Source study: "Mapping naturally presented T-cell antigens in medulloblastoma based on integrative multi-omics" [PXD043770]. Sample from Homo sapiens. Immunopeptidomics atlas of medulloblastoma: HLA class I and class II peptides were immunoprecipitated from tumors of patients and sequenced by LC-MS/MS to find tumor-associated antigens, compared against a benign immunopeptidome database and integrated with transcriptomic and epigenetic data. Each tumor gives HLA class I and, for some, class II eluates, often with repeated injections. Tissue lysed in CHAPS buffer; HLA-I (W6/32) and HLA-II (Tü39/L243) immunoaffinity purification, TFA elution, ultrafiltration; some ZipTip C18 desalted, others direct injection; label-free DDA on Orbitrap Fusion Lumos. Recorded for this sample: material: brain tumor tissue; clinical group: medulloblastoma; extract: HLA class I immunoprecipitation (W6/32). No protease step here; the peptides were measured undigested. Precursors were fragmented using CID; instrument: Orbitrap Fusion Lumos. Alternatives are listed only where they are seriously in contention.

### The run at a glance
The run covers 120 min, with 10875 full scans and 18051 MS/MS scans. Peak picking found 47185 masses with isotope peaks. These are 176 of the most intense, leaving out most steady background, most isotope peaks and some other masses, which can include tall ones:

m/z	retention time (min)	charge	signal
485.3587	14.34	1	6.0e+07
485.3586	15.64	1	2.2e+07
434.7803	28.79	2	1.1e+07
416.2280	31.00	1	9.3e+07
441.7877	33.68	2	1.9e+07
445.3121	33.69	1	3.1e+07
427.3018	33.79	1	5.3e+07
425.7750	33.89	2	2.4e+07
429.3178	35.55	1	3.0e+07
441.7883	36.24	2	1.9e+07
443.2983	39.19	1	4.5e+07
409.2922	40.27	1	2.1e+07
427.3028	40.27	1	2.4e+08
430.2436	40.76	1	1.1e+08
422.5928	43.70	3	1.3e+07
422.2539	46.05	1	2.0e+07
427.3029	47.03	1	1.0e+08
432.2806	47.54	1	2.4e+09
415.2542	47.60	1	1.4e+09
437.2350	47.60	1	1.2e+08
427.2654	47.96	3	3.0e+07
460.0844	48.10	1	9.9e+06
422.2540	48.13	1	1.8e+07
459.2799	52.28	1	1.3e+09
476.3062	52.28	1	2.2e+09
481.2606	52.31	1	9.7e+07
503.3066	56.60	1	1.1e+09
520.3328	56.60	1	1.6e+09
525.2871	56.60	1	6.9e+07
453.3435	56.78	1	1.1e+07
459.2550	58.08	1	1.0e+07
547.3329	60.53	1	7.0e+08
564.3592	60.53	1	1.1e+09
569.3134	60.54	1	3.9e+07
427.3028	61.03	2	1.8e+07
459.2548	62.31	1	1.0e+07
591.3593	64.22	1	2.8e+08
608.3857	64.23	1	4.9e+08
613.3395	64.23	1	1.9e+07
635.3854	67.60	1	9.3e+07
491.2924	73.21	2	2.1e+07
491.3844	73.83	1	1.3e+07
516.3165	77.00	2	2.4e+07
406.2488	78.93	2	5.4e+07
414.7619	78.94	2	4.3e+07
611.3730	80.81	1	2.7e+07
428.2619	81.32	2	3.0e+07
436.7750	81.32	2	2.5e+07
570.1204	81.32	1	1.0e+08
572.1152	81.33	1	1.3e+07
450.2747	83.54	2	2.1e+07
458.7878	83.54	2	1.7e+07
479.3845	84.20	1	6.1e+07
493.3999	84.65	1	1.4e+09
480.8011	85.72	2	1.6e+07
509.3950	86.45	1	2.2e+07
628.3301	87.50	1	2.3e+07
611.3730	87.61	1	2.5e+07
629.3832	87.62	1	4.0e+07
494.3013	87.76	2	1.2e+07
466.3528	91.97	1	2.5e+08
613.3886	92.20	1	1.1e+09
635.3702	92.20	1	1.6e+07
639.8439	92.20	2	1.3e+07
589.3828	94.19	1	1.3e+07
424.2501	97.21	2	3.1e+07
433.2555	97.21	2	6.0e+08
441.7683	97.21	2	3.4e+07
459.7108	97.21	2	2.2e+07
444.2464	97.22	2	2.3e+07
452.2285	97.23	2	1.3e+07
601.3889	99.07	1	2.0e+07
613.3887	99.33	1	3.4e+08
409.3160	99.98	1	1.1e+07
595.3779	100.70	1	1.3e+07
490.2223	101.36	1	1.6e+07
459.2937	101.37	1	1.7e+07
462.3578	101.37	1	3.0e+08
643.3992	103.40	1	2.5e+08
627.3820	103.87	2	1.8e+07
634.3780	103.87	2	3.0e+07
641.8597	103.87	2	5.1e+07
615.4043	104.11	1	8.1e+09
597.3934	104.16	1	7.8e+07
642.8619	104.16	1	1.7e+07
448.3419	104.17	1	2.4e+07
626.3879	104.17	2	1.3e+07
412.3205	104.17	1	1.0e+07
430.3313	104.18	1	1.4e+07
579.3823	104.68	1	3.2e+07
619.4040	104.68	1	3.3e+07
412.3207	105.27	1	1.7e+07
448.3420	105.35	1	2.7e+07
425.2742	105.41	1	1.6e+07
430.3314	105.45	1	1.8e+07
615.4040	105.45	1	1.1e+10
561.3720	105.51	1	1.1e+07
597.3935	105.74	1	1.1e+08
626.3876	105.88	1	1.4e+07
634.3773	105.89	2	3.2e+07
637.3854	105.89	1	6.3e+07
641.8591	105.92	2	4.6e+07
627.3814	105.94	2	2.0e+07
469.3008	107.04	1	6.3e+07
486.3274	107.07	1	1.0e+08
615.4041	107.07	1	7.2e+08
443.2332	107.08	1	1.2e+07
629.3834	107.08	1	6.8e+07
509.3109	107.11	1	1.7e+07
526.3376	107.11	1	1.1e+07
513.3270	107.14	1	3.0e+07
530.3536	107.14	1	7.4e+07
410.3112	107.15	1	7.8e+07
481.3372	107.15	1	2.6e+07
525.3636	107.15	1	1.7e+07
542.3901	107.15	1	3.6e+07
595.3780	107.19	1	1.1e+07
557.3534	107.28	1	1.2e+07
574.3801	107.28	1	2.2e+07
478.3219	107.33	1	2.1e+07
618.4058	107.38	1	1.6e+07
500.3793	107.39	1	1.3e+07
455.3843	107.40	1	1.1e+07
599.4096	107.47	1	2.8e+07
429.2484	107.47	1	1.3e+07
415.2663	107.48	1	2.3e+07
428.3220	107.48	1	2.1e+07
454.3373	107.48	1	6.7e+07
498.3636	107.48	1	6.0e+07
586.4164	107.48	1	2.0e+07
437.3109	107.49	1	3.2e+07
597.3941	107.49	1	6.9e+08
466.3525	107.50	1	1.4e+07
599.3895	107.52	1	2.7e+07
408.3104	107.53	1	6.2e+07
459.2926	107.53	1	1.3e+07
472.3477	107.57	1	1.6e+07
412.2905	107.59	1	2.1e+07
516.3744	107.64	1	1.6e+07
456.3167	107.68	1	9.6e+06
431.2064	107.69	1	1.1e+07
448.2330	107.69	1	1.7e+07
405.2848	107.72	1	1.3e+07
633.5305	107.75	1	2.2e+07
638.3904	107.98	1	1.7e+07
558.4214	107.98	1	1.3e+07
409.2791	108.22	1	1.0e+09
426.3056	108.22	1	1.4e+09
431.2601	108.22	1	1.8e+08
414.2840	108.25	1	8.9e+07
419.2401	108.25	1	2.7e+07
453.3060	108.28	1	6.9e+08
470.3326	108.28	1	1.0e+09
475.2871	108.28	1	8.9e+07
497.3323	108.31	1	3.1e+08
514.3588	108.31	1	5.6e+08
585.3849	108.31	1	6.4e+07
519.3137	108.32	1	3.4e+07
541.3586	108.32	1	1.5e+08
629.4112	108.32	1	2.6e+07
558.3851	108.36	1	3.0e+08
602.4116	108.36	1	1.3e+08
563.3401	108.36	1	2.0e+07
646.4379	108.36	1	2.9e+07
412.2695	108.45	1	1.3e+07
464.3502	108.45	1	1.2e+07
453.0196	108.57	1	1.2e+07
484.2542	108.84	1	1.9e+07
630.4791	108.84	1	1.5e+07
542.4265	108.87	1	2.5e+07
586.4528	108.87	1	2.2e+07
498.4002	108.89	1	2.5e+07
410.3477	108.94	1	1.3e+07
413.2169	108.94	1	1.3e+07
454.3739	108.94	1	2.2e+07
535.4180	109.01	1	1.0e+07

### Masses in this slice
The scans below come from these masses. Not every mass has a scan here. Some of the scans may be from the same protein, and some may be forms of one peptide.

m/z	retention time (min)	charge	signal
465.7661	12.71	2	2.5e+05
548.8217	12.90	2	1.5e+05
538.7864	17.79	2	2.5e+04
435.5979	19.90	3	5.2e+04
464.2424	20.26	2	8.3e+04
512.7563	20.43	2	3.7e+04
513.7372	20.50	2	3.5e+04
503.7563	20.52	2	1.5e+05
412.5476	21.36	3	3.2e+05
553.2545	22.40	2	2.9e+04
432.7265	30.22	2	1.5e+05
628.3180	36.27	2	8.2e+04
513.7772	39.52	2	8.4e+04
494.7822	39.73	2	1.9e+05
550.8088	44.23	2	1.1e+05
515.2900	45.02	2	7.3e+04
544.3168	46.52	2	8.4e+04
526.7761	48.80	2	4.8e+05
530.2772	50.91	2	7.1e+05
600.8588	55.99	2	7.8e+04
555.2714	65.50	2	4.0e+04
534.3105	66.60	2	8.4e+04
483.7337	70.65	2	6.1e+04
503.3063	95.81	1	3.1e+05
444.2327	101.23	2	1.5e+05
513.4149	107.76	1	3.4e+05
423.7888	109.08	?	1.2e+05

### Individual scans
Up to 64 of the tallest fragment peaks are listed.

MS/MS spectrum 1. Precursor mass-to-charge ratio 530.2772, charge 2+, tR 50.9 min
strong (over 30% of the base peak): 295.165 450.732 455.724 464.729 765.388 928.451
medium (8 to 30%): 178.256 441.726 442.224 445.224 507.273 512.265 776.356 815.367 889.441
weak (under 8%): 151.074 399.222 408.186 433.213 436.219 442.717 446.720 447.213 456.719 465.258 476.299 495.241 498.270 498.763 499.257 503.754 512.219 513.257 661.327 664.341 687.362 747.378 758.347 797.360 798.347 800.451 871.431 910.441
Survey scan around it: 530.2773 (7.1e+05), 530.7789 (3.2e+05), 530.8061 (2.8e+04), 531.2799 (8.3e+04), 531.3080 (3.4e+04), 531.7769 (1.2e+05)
Annotation: 295.165: y2 +YL | 661.327: y5 +HQT | 776.356: y6 +D | 889.441: y7 +I | 445.224: y7^2 | 399.222: b4 | 664.341: b6 +HQ | 765.388: b7 +T | 928.451: b8 +Y | 464.729: b8^2 | 758.347: y6-H2O | 871.431: y7-H2O | 436.219: y7-H2O^2 | 747.378: b7-H2O | 910.441: b8-H2O | 455.724: b8-H2O^2
Ranked matches:
- GLIDHQTYL (99%)

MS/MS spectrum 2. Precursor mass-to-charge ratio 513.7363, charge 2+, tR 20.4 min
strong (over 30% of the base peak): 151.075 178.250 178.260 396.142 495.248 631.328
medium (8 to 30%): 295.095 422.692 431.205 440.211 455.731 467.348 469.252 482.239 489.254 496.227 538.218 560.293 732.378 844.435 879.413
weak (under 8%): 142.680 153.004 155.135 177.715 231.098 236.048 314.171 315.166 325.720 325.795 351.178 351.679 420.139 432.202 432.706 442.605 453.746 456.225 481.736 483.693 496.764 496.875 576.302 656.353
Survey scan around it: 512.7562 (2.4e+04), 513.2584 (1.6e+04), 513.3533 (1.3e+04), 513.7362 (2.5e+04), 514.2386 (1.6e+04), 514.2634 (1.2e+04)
Annotation: 295.095: y2 +M(+15.99)E | 396.142: y3 +T | 538.218: y5 +AA | 489.254: b4 | 560.293: b5 +A | 631.328: b6 +A | 732.378: b7 +T | 879.413: b8 +M(+15.99) | 440.211: b8^2 | 231.098: y2-CH4SO | 431.205: b8-H2O^2 | 481.736: prec-CH4SO^2
Ranked matches:
- RFGQAATM(+15.99)E (99%)

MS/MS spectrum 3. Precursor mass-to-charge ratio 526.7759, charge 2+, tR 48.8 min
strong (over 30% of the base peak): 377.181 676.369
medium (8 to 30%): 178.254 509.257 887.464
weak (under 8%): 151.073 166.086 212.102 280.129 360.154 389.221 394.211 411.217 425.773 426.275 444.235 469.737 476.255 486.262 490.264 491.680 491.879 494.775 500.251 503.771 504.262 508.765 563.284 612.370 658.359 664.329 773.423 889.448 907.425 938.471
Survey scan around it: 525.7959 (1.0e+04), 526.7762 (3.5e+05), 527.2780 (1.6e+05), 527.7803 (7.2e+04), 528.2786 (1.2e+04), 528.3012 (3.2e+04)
Annotation: 166.086: y1 +F | 280.129: y2 +N | 377.181: y3 +P | 490.264: y4 +L | 664.329: y6 +SS | 389.221: b3 +KLM(+15.99) | 476.255: b4 +S | 563.284: b5 +S | 676.369: b6 +L | 773.423: b7 +P | 887.464: b8 +N | 444.235: b8^2 | 360.154: y3-NH3 | 907.425: y8-NH3 | 612.370: b6-CH4SO | 658.359: b6-H2O | 494.775: prec-CH4SO^2 | 212.102: int(PN)
Ranked matches:
- KLM(+15.99)SSLPNF (99%)

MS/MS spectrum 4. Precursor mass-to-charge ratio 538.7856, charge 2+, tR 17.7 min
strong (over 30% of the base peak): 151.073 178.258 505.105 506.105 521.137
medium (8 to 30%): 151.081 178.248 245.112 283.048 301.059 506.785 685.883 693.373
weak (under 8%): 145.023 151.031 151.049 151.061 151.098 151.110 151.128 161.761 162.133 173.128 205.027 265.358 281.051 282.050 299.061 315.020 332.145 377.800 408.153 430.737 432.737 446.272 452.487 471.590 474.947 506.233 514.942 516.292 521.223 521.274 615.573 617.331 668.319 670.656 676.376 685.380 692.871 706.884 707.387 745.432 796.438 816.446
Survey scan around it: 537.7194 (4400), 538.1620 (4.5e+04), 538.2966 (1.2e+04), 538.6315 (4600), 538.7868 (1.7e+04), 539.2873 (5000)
Annotation: 245.112: y2 +PE | 332.145: y3 +S | 816.446: y7 | 617.331: b5 | 745.432: b6 +K | 506.785: prec-CH4SO^2
Ranked matches:
- LM(+15.99)EKVKSPE (85%)
- none of these (15%)

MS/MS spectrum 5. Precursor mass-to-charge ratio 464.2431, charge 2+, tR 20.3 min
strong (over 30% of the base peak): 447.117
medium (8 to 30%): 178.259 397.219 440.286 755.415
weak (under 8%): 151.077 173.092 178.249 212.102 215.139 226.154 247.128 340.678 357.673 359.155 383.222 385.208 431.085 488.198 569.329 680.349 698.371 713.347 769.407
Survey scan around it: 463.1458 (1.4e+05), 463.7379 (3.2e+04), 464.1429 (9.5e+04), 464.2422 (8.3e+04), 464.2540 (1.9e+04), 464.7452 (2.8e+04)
Annotation: 215.139: y2 +PV | 440.286: y4 +PK | 569.329: y5 +E | 698.371: y6 +E | 769.407: y7 +A | 385.208: y7^2 | 359.155: b4 | 488.198: b5 +E | 713.347: b7 +PK | 212.102: b3-H2O
Ranked matches:
- ASAEEPKPV (99%)

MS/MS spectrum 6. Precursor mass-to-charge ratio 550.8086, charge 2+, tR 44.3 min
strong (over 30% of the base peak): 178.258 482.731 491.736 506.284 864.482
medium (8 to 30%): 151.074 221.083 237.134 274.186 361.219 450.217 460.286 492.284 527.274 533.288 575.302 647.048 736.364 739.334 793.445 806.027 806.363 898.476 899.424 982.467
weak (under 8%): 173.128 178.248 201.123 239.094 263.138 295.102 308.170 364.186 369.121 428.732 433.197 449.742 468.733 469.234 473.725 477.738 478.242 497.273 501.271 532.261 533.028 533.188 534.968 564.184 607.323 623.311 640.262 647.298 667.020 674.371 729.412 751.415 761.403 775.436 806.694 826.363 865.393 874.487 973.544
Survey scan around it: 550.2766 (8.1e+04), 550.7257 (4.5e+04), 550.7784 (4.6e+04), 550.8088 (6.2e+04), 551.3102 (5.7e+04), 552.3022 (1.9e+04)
Annotation: 793.445: y7 | 864.482: y8 +A | 501.271: y9^2 +H | 237.134: b2 +VH | 308.170: b3 +A | 623.311: b6 +SLD | 751.415: b7 +K | 898.476: b8 +F | 449.742: b8^2 | 506.284: b9^2 +L | 775.436: y7-H2O | 497.273: b9-H2O^2
Ranked matches:
- VHASLDKFLA (99%)

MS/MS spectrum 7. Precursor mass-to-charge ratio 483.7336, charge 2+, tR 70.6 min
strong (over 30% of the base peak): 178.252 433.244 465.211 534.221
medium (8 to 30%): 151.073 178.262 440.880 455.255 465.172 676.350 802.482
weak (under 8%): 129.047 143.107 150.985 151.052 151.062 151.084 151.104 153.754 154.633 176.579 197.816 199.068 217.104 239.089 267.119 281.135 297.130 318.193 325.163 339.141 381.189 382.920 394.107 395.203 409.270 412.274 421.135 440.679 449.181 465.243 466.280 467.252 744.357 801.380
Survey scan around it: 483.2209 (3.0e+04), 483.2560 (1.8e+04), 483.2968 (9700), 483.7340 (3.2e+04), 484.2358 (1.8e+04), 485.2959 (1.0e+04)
Annotation: 433.244: y4 | 421.135: b4 | 534.221: b5 +I | 744.357: b7 +PL | 801.380: b8 +G
Ranked matches:
- SM(+15.99)ADIPLGF (85%)
- none of these (15%)

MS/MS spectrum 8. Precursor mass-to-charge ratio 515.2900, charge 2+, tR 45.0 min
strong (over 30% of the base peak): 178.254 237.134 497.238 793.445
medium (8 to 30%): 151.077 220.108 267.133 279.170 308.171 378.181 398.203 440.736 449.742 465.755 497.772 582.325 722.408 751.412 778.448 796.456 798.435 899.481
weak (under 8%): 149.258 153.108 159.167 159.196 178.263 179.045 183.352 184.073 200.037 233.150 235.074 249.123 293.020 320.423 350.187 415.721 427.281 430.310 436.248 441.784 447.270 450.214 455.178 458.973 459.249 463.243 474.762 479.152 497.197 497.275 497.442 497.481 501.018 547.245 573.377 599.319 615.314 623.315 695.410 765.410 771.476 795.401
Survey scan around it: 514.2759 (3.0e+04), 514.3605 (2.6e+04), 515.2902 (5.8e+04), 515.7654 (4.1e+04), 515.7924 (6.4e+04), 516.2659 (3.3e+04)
Compared with scan 6, this peptide measures about 71.04 Da lighter. Recurring here: that scan's b2, b3, b6, b7 and b8^2. Shifted by that mass, divided by the ion's charge: scan 6's y7 to 722.408 (y6 here), y8 to 793.445 (y7 here), y9^2 to 465.755 (y8^2 here).
Annotation: 279.170: y2 +FL | 722.408: y6 | 793.445: y7 +A | 465.755: y8^2 +H | 237.134: b2 +VH | 308.171: b3 +A | 623.315: b6 +SLD | 751.412: b7 +K | 449.742: b8^2 +F | 440.736: b8-H2O^2
Ranked matches:
- VHASLDKFL (99%)

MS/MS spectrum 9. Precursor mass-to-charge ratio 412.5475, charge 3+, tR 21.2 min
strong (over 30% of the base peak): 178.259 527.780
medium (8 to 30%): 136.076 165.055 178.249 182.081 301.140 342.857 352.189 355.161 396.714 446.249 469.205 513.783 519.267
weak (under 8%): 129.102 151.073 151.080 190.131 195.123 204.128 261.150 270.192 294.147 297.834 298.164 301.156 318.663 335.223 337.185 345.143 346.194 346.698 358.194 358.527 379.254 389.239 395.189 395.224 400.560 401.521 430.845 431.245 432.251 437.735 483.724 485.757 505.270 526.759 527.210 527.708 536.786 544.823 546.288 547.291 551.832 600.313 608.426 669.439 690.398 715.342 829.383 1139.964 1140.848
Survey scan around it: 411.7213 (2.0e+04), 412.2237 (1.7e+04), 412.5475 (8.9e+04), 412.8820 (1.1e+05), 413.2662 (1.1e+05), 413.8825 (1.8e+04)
Annotation: 182.081: y1 +Y | 345.143: y2 +Y | 600.313: y4 +RV | 715.342: y5 +D | 829.383: y6 +N | 483.724: y7^2 +H | 270.192: b2 +RL | 204.128: b3^2 +H | 261.150: b4^2 +N | 318.663: b5^2 +D | 396.714: b6^2 +R | 446.249: b7^2 +V | 527.780: b8^2 +Y | 389.239: b3-H2O | 195.123: b3-H2O^2 | 437.735: b7-NH3^2 | 519.267: b8-NH3^2 | 379.254: a3 | 136.076: immonium Y
Ranked matches:
- RLHNDRVYY (99%)

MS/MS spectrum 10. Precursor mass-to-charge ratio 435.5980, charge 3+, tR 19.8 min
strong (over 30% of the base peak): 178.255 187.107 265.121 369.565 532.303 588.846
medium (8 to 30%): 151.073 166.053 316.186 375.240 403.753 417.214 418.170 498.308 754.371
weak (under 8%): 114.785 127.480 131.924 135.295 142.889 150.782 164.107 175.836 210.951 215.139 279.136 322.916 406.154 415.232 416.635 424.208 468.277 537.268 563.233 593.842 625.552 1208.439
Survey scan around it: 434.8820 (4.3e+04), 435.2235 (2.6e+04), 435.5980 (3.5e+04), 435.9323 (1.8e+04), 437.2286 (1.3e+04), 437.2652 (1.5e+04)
Annotation: 403.753: y6^2 | 468.277: y7^2 +E | 532.303: y8^2 +Q | 588.846: y9^2 +L | 498.308: b8^2
Ranked matches:
- KLQEALRRKY (99%)

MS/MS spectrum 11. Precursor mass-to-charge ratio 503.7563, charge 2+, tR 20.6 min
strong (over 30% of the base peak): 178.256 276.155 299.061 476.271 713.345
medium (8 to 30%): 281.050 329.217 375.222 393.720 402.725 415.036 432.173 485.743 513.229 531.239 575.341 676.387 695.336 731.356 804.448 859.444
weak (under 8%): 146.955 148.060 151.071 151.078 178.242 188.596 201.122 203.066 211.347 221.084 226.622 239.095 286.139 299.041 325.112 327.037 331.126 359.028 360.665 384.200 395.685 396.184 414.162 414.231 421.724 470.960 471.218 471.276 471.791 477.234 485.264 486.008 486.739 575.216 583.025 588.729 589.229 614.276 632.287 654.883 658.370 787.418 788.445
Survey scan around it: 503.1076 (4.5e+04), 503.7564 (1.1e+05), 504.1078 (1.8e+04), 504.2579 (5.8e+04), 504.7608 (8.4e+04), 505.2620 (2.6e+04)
Annotation: 148.060: y1 +E | 276.155: y2 +K | 375.222: y3 +V | 476.271: y4 +T | 575.341: y5 +V | 676.387: y6 +T | 804.448: y7 +Q | 402.725: y7^2 | 203.066: b2 +SD | 331.126: b3 +Q | 432.173: b4 +T | 531.239: b5 +V | 632.287: b6 +T | 731.356: b7 +V | 859.444: b8 +K | 658.370: y6-H2O | 787.418: y7-NH3 | 393.720: y7-H2O^2 | 414.162: b4-H2O | 513.229: b5-H2O | 614.276: b6-H2O | 713.345: b7-H2O | 201.122: int(TV) | 329.217: int(TVK)
Ranked matches:
- SDQTVTVKE (99%)

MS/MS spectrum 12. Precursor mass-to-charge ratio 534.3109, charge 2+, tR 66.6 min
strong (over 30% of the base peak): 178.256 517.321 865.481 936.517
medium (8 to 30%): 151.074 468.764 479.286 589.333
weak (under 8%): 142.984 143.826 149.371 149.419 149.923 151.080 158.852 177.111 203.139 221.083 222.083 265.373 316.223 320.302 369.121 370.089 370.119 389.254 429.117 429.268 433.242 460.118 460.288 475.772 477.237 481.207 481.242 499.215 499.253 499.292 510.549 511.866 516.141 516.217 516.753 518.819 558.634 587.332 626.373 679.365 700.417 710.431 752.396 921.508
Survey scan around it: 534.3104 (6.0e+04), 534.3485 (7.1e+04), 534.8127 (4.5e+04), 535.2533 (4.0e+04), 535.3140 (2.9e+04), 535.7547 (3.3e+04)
Annotation: 203.139: y2 +AI | 316.223: y3 +I | 479.286: y4 +Y | 679.365: y6 +AE | 389.254: b3 +KIF | 460.288: b4 +A | 589.333: b5 +E | 752.396: b6 +Y | 865.481: b7 +I | 433.242: b7^2 | 936.517: b8 +A | 468.764: b8^2 | 921.508: y8-H2O | 477.237: int(AEYI)
Ranked matches:
- KIFAEYIAI (99%)

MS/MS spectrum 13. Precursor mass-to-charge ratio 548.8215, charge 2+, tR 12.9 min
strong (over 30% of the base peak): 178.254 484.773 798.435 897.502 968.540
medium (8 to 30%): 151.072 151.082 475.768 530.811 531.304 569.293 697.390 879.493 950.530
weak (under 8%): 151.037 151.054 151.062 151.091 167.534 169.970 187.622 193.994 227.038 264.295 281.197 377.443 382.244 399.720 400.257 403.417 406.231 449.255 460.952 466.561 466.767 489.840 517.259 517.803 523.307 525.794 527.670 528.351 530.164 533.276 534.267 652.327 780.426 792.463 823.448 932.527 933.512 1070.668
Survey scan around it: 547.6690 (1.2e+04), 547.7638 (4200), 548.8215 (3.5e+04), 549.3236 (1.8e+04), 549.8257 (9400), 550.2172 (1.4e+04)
Annotation: 406.231: y4 | 569.293: y5 +Y | 697.390: y6 +K | 798.435: y7 +T | 399.720: y7^2 | 897.502: y8 +V | 449.255: y8^2 | 968.540: y9 +A | 484.773: y9^2 | 400.257: b4 | 528.351: b5 +K | 792.463: b7 +YT | 879.493: b8 +S | 950.530: b9 +A | 475.768: b9^2 | 780.426: y7-H2O | 281.197: b3-H2O | 382.244: b4-H2O | 932.527: b9-H2O | 933.512: b9-NH3 | 466.767: b9-H2O^2
Ranked matches:
- KAVTKYTSAK (99%)

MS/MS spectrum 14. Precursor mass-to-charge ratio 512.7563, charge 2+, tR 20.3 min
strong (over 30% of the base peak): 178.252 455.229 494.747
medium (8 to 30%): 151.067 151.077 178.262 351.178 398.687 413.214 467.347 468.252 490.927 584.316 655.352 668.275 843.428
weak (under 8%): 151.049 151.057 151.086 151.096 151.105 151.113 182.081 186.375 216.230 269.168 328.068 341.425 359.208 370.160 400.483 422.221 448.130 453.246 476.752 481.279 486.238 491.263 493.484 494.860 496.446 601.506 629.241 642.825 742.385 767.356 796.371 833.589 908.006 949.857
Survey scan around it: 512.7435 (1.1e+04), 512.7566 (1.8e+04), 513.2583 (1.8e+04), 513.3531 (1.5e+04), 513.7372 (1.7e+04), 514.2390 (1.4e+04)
Annotation: 182.081: y1 +Y | 370.160: y3 +ST | 767.356: y7 | 359.208: b3 +TRT | 584.316: b5 +PQ | 655.352: b6 +A | 742.385: b7 +S | 843.428: b8 +T | 422.221: b8^2 | 413.214: b8-H2O^2
Ranked matches:
- TRTPQASTY (99%)

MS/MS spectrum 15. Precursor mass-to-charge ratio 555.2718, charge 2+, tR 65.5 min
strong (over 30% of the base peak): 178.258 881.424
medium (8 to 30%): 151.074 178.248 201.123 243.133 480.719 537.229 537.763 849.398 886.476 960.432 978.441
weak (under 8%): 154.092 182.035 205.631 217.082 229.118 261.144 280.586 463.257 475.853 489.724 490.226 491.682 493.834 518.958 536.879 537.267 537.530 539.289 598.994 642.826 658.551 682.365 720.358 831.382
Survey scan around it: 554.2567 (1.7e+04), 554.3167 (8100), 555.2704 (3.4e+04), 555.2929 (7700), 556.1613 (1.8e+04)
Annotation: 261.144: y2 +EL | 881.424: y7 | 229.118: b2 +DL | 720.358: b6 | 849.398: b7 +E | 978.441: b8 +E | 489.724: b8^2 | 243.133: y2-H2O | 831.382: b7-H2O | 960.432: b8-H2O | 480.719: b8-H2O^2 | 201.123: a2 | 490.226: b8^2 13C
Ranked matches:
- DLTKDFEEL (95%)

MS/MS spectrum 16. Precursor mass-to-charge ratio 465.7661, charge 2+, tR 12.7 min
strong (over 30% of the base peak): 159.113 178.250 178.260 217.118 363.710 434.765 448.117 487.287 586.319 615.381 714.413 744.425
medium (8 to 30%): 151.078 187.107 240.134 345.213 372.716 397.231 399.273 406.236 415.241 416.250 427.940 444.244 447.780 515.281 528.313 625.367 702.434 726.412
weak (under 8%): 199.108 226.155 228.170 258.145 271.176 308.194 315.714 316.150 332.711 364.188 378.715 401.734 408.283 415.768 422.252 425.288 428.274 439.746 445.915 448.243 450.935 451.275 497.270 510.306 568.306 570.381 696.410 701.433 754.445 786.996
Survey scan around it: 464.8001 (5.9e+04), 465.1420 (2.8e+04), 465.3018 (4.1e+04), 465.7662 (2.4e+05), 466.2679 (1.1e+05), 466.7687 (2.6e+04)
Annotation: 217.118: y2 +PT | 345.213: y3 +K | 416.250: y4 +A | 487.287: y5 +A | 615.381: y6 +K | 308.194: y6^2 | 744.425: y7 +E | 372.716: y7^2 | 422.252: y8^2 +V | 187.107: b2 +SV | 316.150: b3 +E | 444.244: b4 +K | 515.281: b5 +A | 258.145: b5^2 | 586.319: b6 +A | 714.413: b7 +K | 406.236: b8^2 +P | 199.108: y2-H2O | 726.412: y7-H2O | 363.710: y7-H2O^2 | 497.270: b5-H2O | 568.306: b6-H2O | 696.410: b7-H2O | 397.231: b8-H2O^2 | 159.113: a2 | 226.155: int(KP) | 271.176: int(KAA) | 399.273: int(KAAK)
Ranked matches:
- SVEKAAKPT (99%)

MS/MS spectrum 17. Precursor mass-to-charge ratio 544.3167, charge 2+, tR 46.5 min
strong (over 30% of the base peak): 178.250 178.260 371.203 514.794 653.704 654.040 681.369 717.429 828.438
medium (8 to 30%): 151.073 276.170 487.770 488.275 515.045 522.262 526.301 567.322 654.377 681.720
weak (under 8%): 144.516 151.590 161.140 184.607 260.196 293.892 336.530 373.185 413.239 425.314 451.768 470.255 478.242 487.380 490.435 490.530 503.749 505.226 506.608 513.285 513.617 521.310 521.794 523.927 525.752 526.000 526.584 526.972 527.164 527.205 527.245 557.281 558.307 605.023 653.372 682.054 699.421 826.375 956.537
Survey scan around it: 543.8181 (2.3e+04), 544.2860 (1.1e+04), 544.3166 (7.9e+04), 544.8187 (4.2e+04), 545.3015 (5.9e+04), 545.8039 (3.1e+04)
Annotation: 260.196: y2 +KL | 521.310: y4 +NF | 717.429: y6 +PV | 371.203: b3 +RVD | 567.322: b5 +PV | 681.369: b6 +N | 828.438: b7 +F | 956.537: b8 +K | 470.255: b8-NH3^2 | 653.372: a6
Ranked matches:
- RVDPVNFKL (95%)

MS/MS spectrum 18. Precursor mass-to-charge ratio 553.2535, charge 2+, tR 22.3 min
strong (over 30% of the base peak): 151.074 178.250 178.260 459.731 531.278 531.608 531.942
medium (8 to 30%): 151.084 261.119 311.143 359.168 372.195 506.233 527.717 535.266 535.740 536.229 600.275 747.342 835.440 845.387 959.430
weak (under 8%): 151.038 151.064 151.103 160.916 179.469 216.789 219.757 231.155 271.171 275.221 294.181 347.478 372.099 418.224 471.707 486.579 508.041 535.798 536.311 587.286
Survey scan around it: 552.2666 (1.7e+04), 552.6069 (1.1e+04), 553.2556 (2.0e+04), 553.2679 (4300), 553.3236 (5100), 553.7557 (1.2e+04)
Annotation: 261.119: y2 +NQ | 600.275: y5 +PNQ | 747.342: y6 +F | 359.168: b3 +DSR | 506.233: b4 +F | 845.387: b7 +PNQ | 959.430: b8 +N | 471.707: b8-NH3^2
Ranked matches:
- DSRFPNQNQ (98%)

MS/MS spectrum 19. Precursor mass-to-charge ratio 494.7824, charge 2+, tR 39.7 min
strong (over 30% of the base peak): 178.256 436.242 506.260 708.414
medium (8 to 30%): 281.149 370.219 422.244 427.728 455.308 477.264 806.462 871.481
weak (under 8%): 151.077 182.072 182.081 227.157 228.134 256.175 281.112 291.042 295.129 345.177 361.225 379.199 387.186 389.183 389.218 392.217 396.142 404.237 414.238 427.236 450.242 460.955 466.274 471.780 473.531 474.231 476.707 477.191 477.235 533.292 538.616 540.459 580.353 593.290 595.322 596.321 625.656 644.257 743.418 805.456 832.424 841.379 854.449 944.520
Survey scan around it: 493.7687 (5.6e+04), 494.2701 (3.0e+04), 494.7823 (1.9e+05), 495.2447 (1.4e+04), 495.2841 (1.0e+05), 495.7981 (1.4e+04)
Annotation: 281.149: y2 +YV | 506.260: y4 +PQ | 256.175: b2 +VR | 370.219: b3 +N | 580.353: b5 +LP | 708.414: b6 +Q | 871.481: b7 +Y | 436.242: b7^2 | 466.274: b4-NH3 | 854.449: b7-NH3 | 427.236: b7-H2O^2 | 427.728: b7-NH3^2 | 228.134: int(NL) | 389.183: int(PQY)
Ranked matches:
- VRNLPQYV (99%)

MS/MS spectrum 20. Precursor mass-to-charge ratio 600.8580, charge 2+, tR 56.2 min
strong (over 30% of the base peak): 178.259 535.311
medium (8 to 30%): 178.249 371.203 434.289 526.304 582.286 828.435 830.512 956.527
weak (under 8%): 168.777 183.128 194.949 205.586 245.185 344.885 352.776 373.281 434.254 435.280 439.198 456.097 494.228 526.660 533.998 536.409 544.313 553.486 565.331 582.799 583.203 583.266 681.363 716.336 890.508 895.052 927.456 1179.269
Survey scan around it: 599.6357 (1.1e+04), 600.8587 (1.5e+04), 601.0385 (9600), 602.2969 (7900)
Relative to scan 17, the neutral mass is about 113.08 Da heavier. Recurring here: scan 17's b3, b6, b7 and b8. Moved by the same mass: that scan's y2 to 373.281 (y3 here), y6 to 830.512 (y7 here).
Annotation: 245.185: y2 +LL | 373.281: y3 +K | 830.512: y7 | 371.203: b3 +RVD | 681.363: b6 +PVN | 828.435: b7 +F | 956.527: b8 +K | 535.311: b9^2 +L | 526.304: b9-H2O^2
Ranked matches:
- RVDPVNFKLL (99%)

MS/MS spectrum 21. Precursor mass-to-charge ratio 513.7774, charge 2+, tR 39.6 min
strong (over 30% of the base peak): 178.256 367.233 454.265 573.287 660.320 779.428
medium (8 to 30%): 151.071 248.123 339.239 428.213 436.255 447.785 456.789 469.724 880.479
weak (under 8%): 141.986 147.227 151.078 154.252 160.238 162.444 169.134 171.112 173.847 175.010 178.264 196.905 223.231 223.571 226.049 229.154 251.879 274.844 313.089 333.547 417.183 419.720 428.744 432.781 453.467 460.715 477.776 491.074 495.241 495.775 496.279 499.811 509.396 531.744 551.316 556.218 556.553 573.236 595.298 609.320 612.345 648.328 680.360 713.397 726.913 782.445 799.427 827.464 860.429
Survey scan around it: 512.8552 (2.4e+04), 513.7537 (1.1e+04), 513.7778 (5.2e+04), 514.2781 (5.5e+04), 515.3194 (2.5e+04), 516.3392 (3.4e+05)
Annotation: 248.123: y2 +TQ | 573.287: y5 +PEV | 660.320: y6 +S | 171.112: b2 +VA | 367.233: b4 +PV | 454.265: b5 +S | 551.316: b6 +P | 680.360: b7 +E | 779.428: b8 +V | 880.479: b9 +T | 436.255: b5-H2O | 339.239: a4 | 609.320: int(PVSPEV)
Ranked matches:
- VAPVSPEVTQ (99%)

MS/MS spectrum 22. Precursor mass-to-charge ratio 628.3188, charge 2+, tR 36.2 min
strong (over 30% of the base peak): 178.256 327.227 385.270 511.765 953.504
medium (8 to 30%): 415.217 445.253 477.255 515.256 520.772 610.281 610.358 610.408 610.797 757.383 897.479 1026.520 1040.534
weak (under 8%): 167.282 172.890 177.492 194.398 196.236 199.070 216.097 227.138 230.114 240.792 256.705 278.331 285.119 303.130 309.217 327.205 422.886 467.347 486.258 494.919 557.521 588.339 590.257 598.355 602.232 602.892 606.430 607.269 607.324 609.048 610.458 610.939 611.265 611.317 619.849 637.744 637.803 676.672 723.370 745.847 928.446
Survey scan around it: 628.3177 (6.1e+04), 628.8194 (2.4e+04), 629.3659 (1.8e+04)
Annotation: 230.114: y2 +PN | 515.256: y4 +RE | 757.383: y6 +EL | 953.504: y8 +PV | 477.255: y8^2 | 1040.534: y9 +S | 520.772: y9^2 | 216.097: b2 +TN | 303.130: b3 +S | 897.479: b8 | 1026.520: b9 +E | 611.317: y5-NH3 | 511.765: y9-H2O^2 | 199.070: b2-NH3 | 285.119: b3-H2O | 610.281: b6-H2O | 611.265: b6-NH3 | 723.370: b7-H2O
Ranked matches:
- TNSPVELREPN (99%)

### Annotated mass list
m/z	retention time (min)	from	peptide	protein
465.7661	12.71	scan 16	SVEKAAKPT	MAP1B
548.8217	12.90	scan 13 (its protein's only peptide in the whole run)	KAVTKYTSAK	H2BC11 (or a close relative) (rests on one peptide)
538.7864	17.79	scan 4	LM(+15.99)EKVKSPE	APOA2
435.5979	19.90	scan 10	KLQEALRRKY	PLEC
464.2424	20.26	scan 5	ASAEEPKPV	BASP1
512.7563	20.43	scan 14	TRTPQASTY	MAP1B
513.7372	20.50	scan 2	RFGQAATM(+15.99)E	NONO
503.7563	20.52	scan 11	SDQTVTVKE	BASP1
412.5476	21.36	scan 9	RLHNDRVYY	NIP7
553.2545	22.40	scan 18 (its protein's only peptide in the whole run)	DSRFPNQNQ	COX6B1 (rests on one peptide)
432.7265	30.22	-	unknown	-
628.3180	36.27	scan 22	TNSPVELREPN	HLA-DRA
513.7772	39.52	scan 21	VAPVSPEVTQ	MAP1B
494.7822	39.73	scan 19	VRNLPQYV	NONO
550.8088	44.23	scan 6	VHASLDKFLA	HBA1 (or a close relative)
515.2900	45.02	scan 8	VHASLDKFL	HBA1 (or a close relative)
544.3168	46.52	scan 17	RVDPVNFKL	HBA1 (or a close relative)
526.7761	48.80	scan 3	KLM(+15.99)SSLPNF	QKI
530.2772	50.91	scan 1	GLIDHQTYL	PLEC
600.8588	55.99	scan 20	RVDPVNFKLL	HBA1 (or a close relative)
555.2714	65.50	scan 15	DLTKDFEEL	MAP1B
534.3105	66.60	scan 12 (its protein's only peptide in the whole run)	KIFAEYIAI	RGS3 (rests on one peptide)
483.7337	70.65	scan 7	SM(+15.99)ADIPLGF	NIP7
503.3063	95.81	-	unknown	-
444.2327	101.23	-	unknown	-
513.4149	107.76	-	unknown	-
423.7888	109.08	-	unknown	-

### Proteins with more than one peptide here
- Scans 1 and 10: 2 peptides of Plectin (PLEC, Q15149). These scans cover residues 877-886 and 4298-4306 of its 4684 residues.
- Scans 2 and 19: 2 peptides of Non-POU domain-containing octamer-binding protein (NONO, Q15233). These scans cover residues 152-159 and 434-442 of its 471 residues.
- Scans 5 and 11: 2 peptides of Brain acid soluble protein 1 (BASP1, P80723). These scans cover residues 204-212 and 219-227 of its 227 residues.
- Scans 6, 8, 17 and 20: 4 peptides of Hemoglobin subunit alpha (HBA1, P69905). These scans cover residues 93-102 and 122-131 of its 142 residues. 2 of the peptides could also come from a close relative.
- Scans 7 and 9: 2 peptides of 60S ribosome subunit biogenesis protein NIP7 homolog (NIP7, Q9Y221). These scans cover residues 38-46 and 135-143 of its 180 residues.
- Scans 14, 15, 16 and 21: 4 peptides of Microtubule-associated protein 1B (MAP1B, P46821). These scans cover residues 835-843, 1294-1303, 2049-2057 and 2295-2303 of its 2468 residues.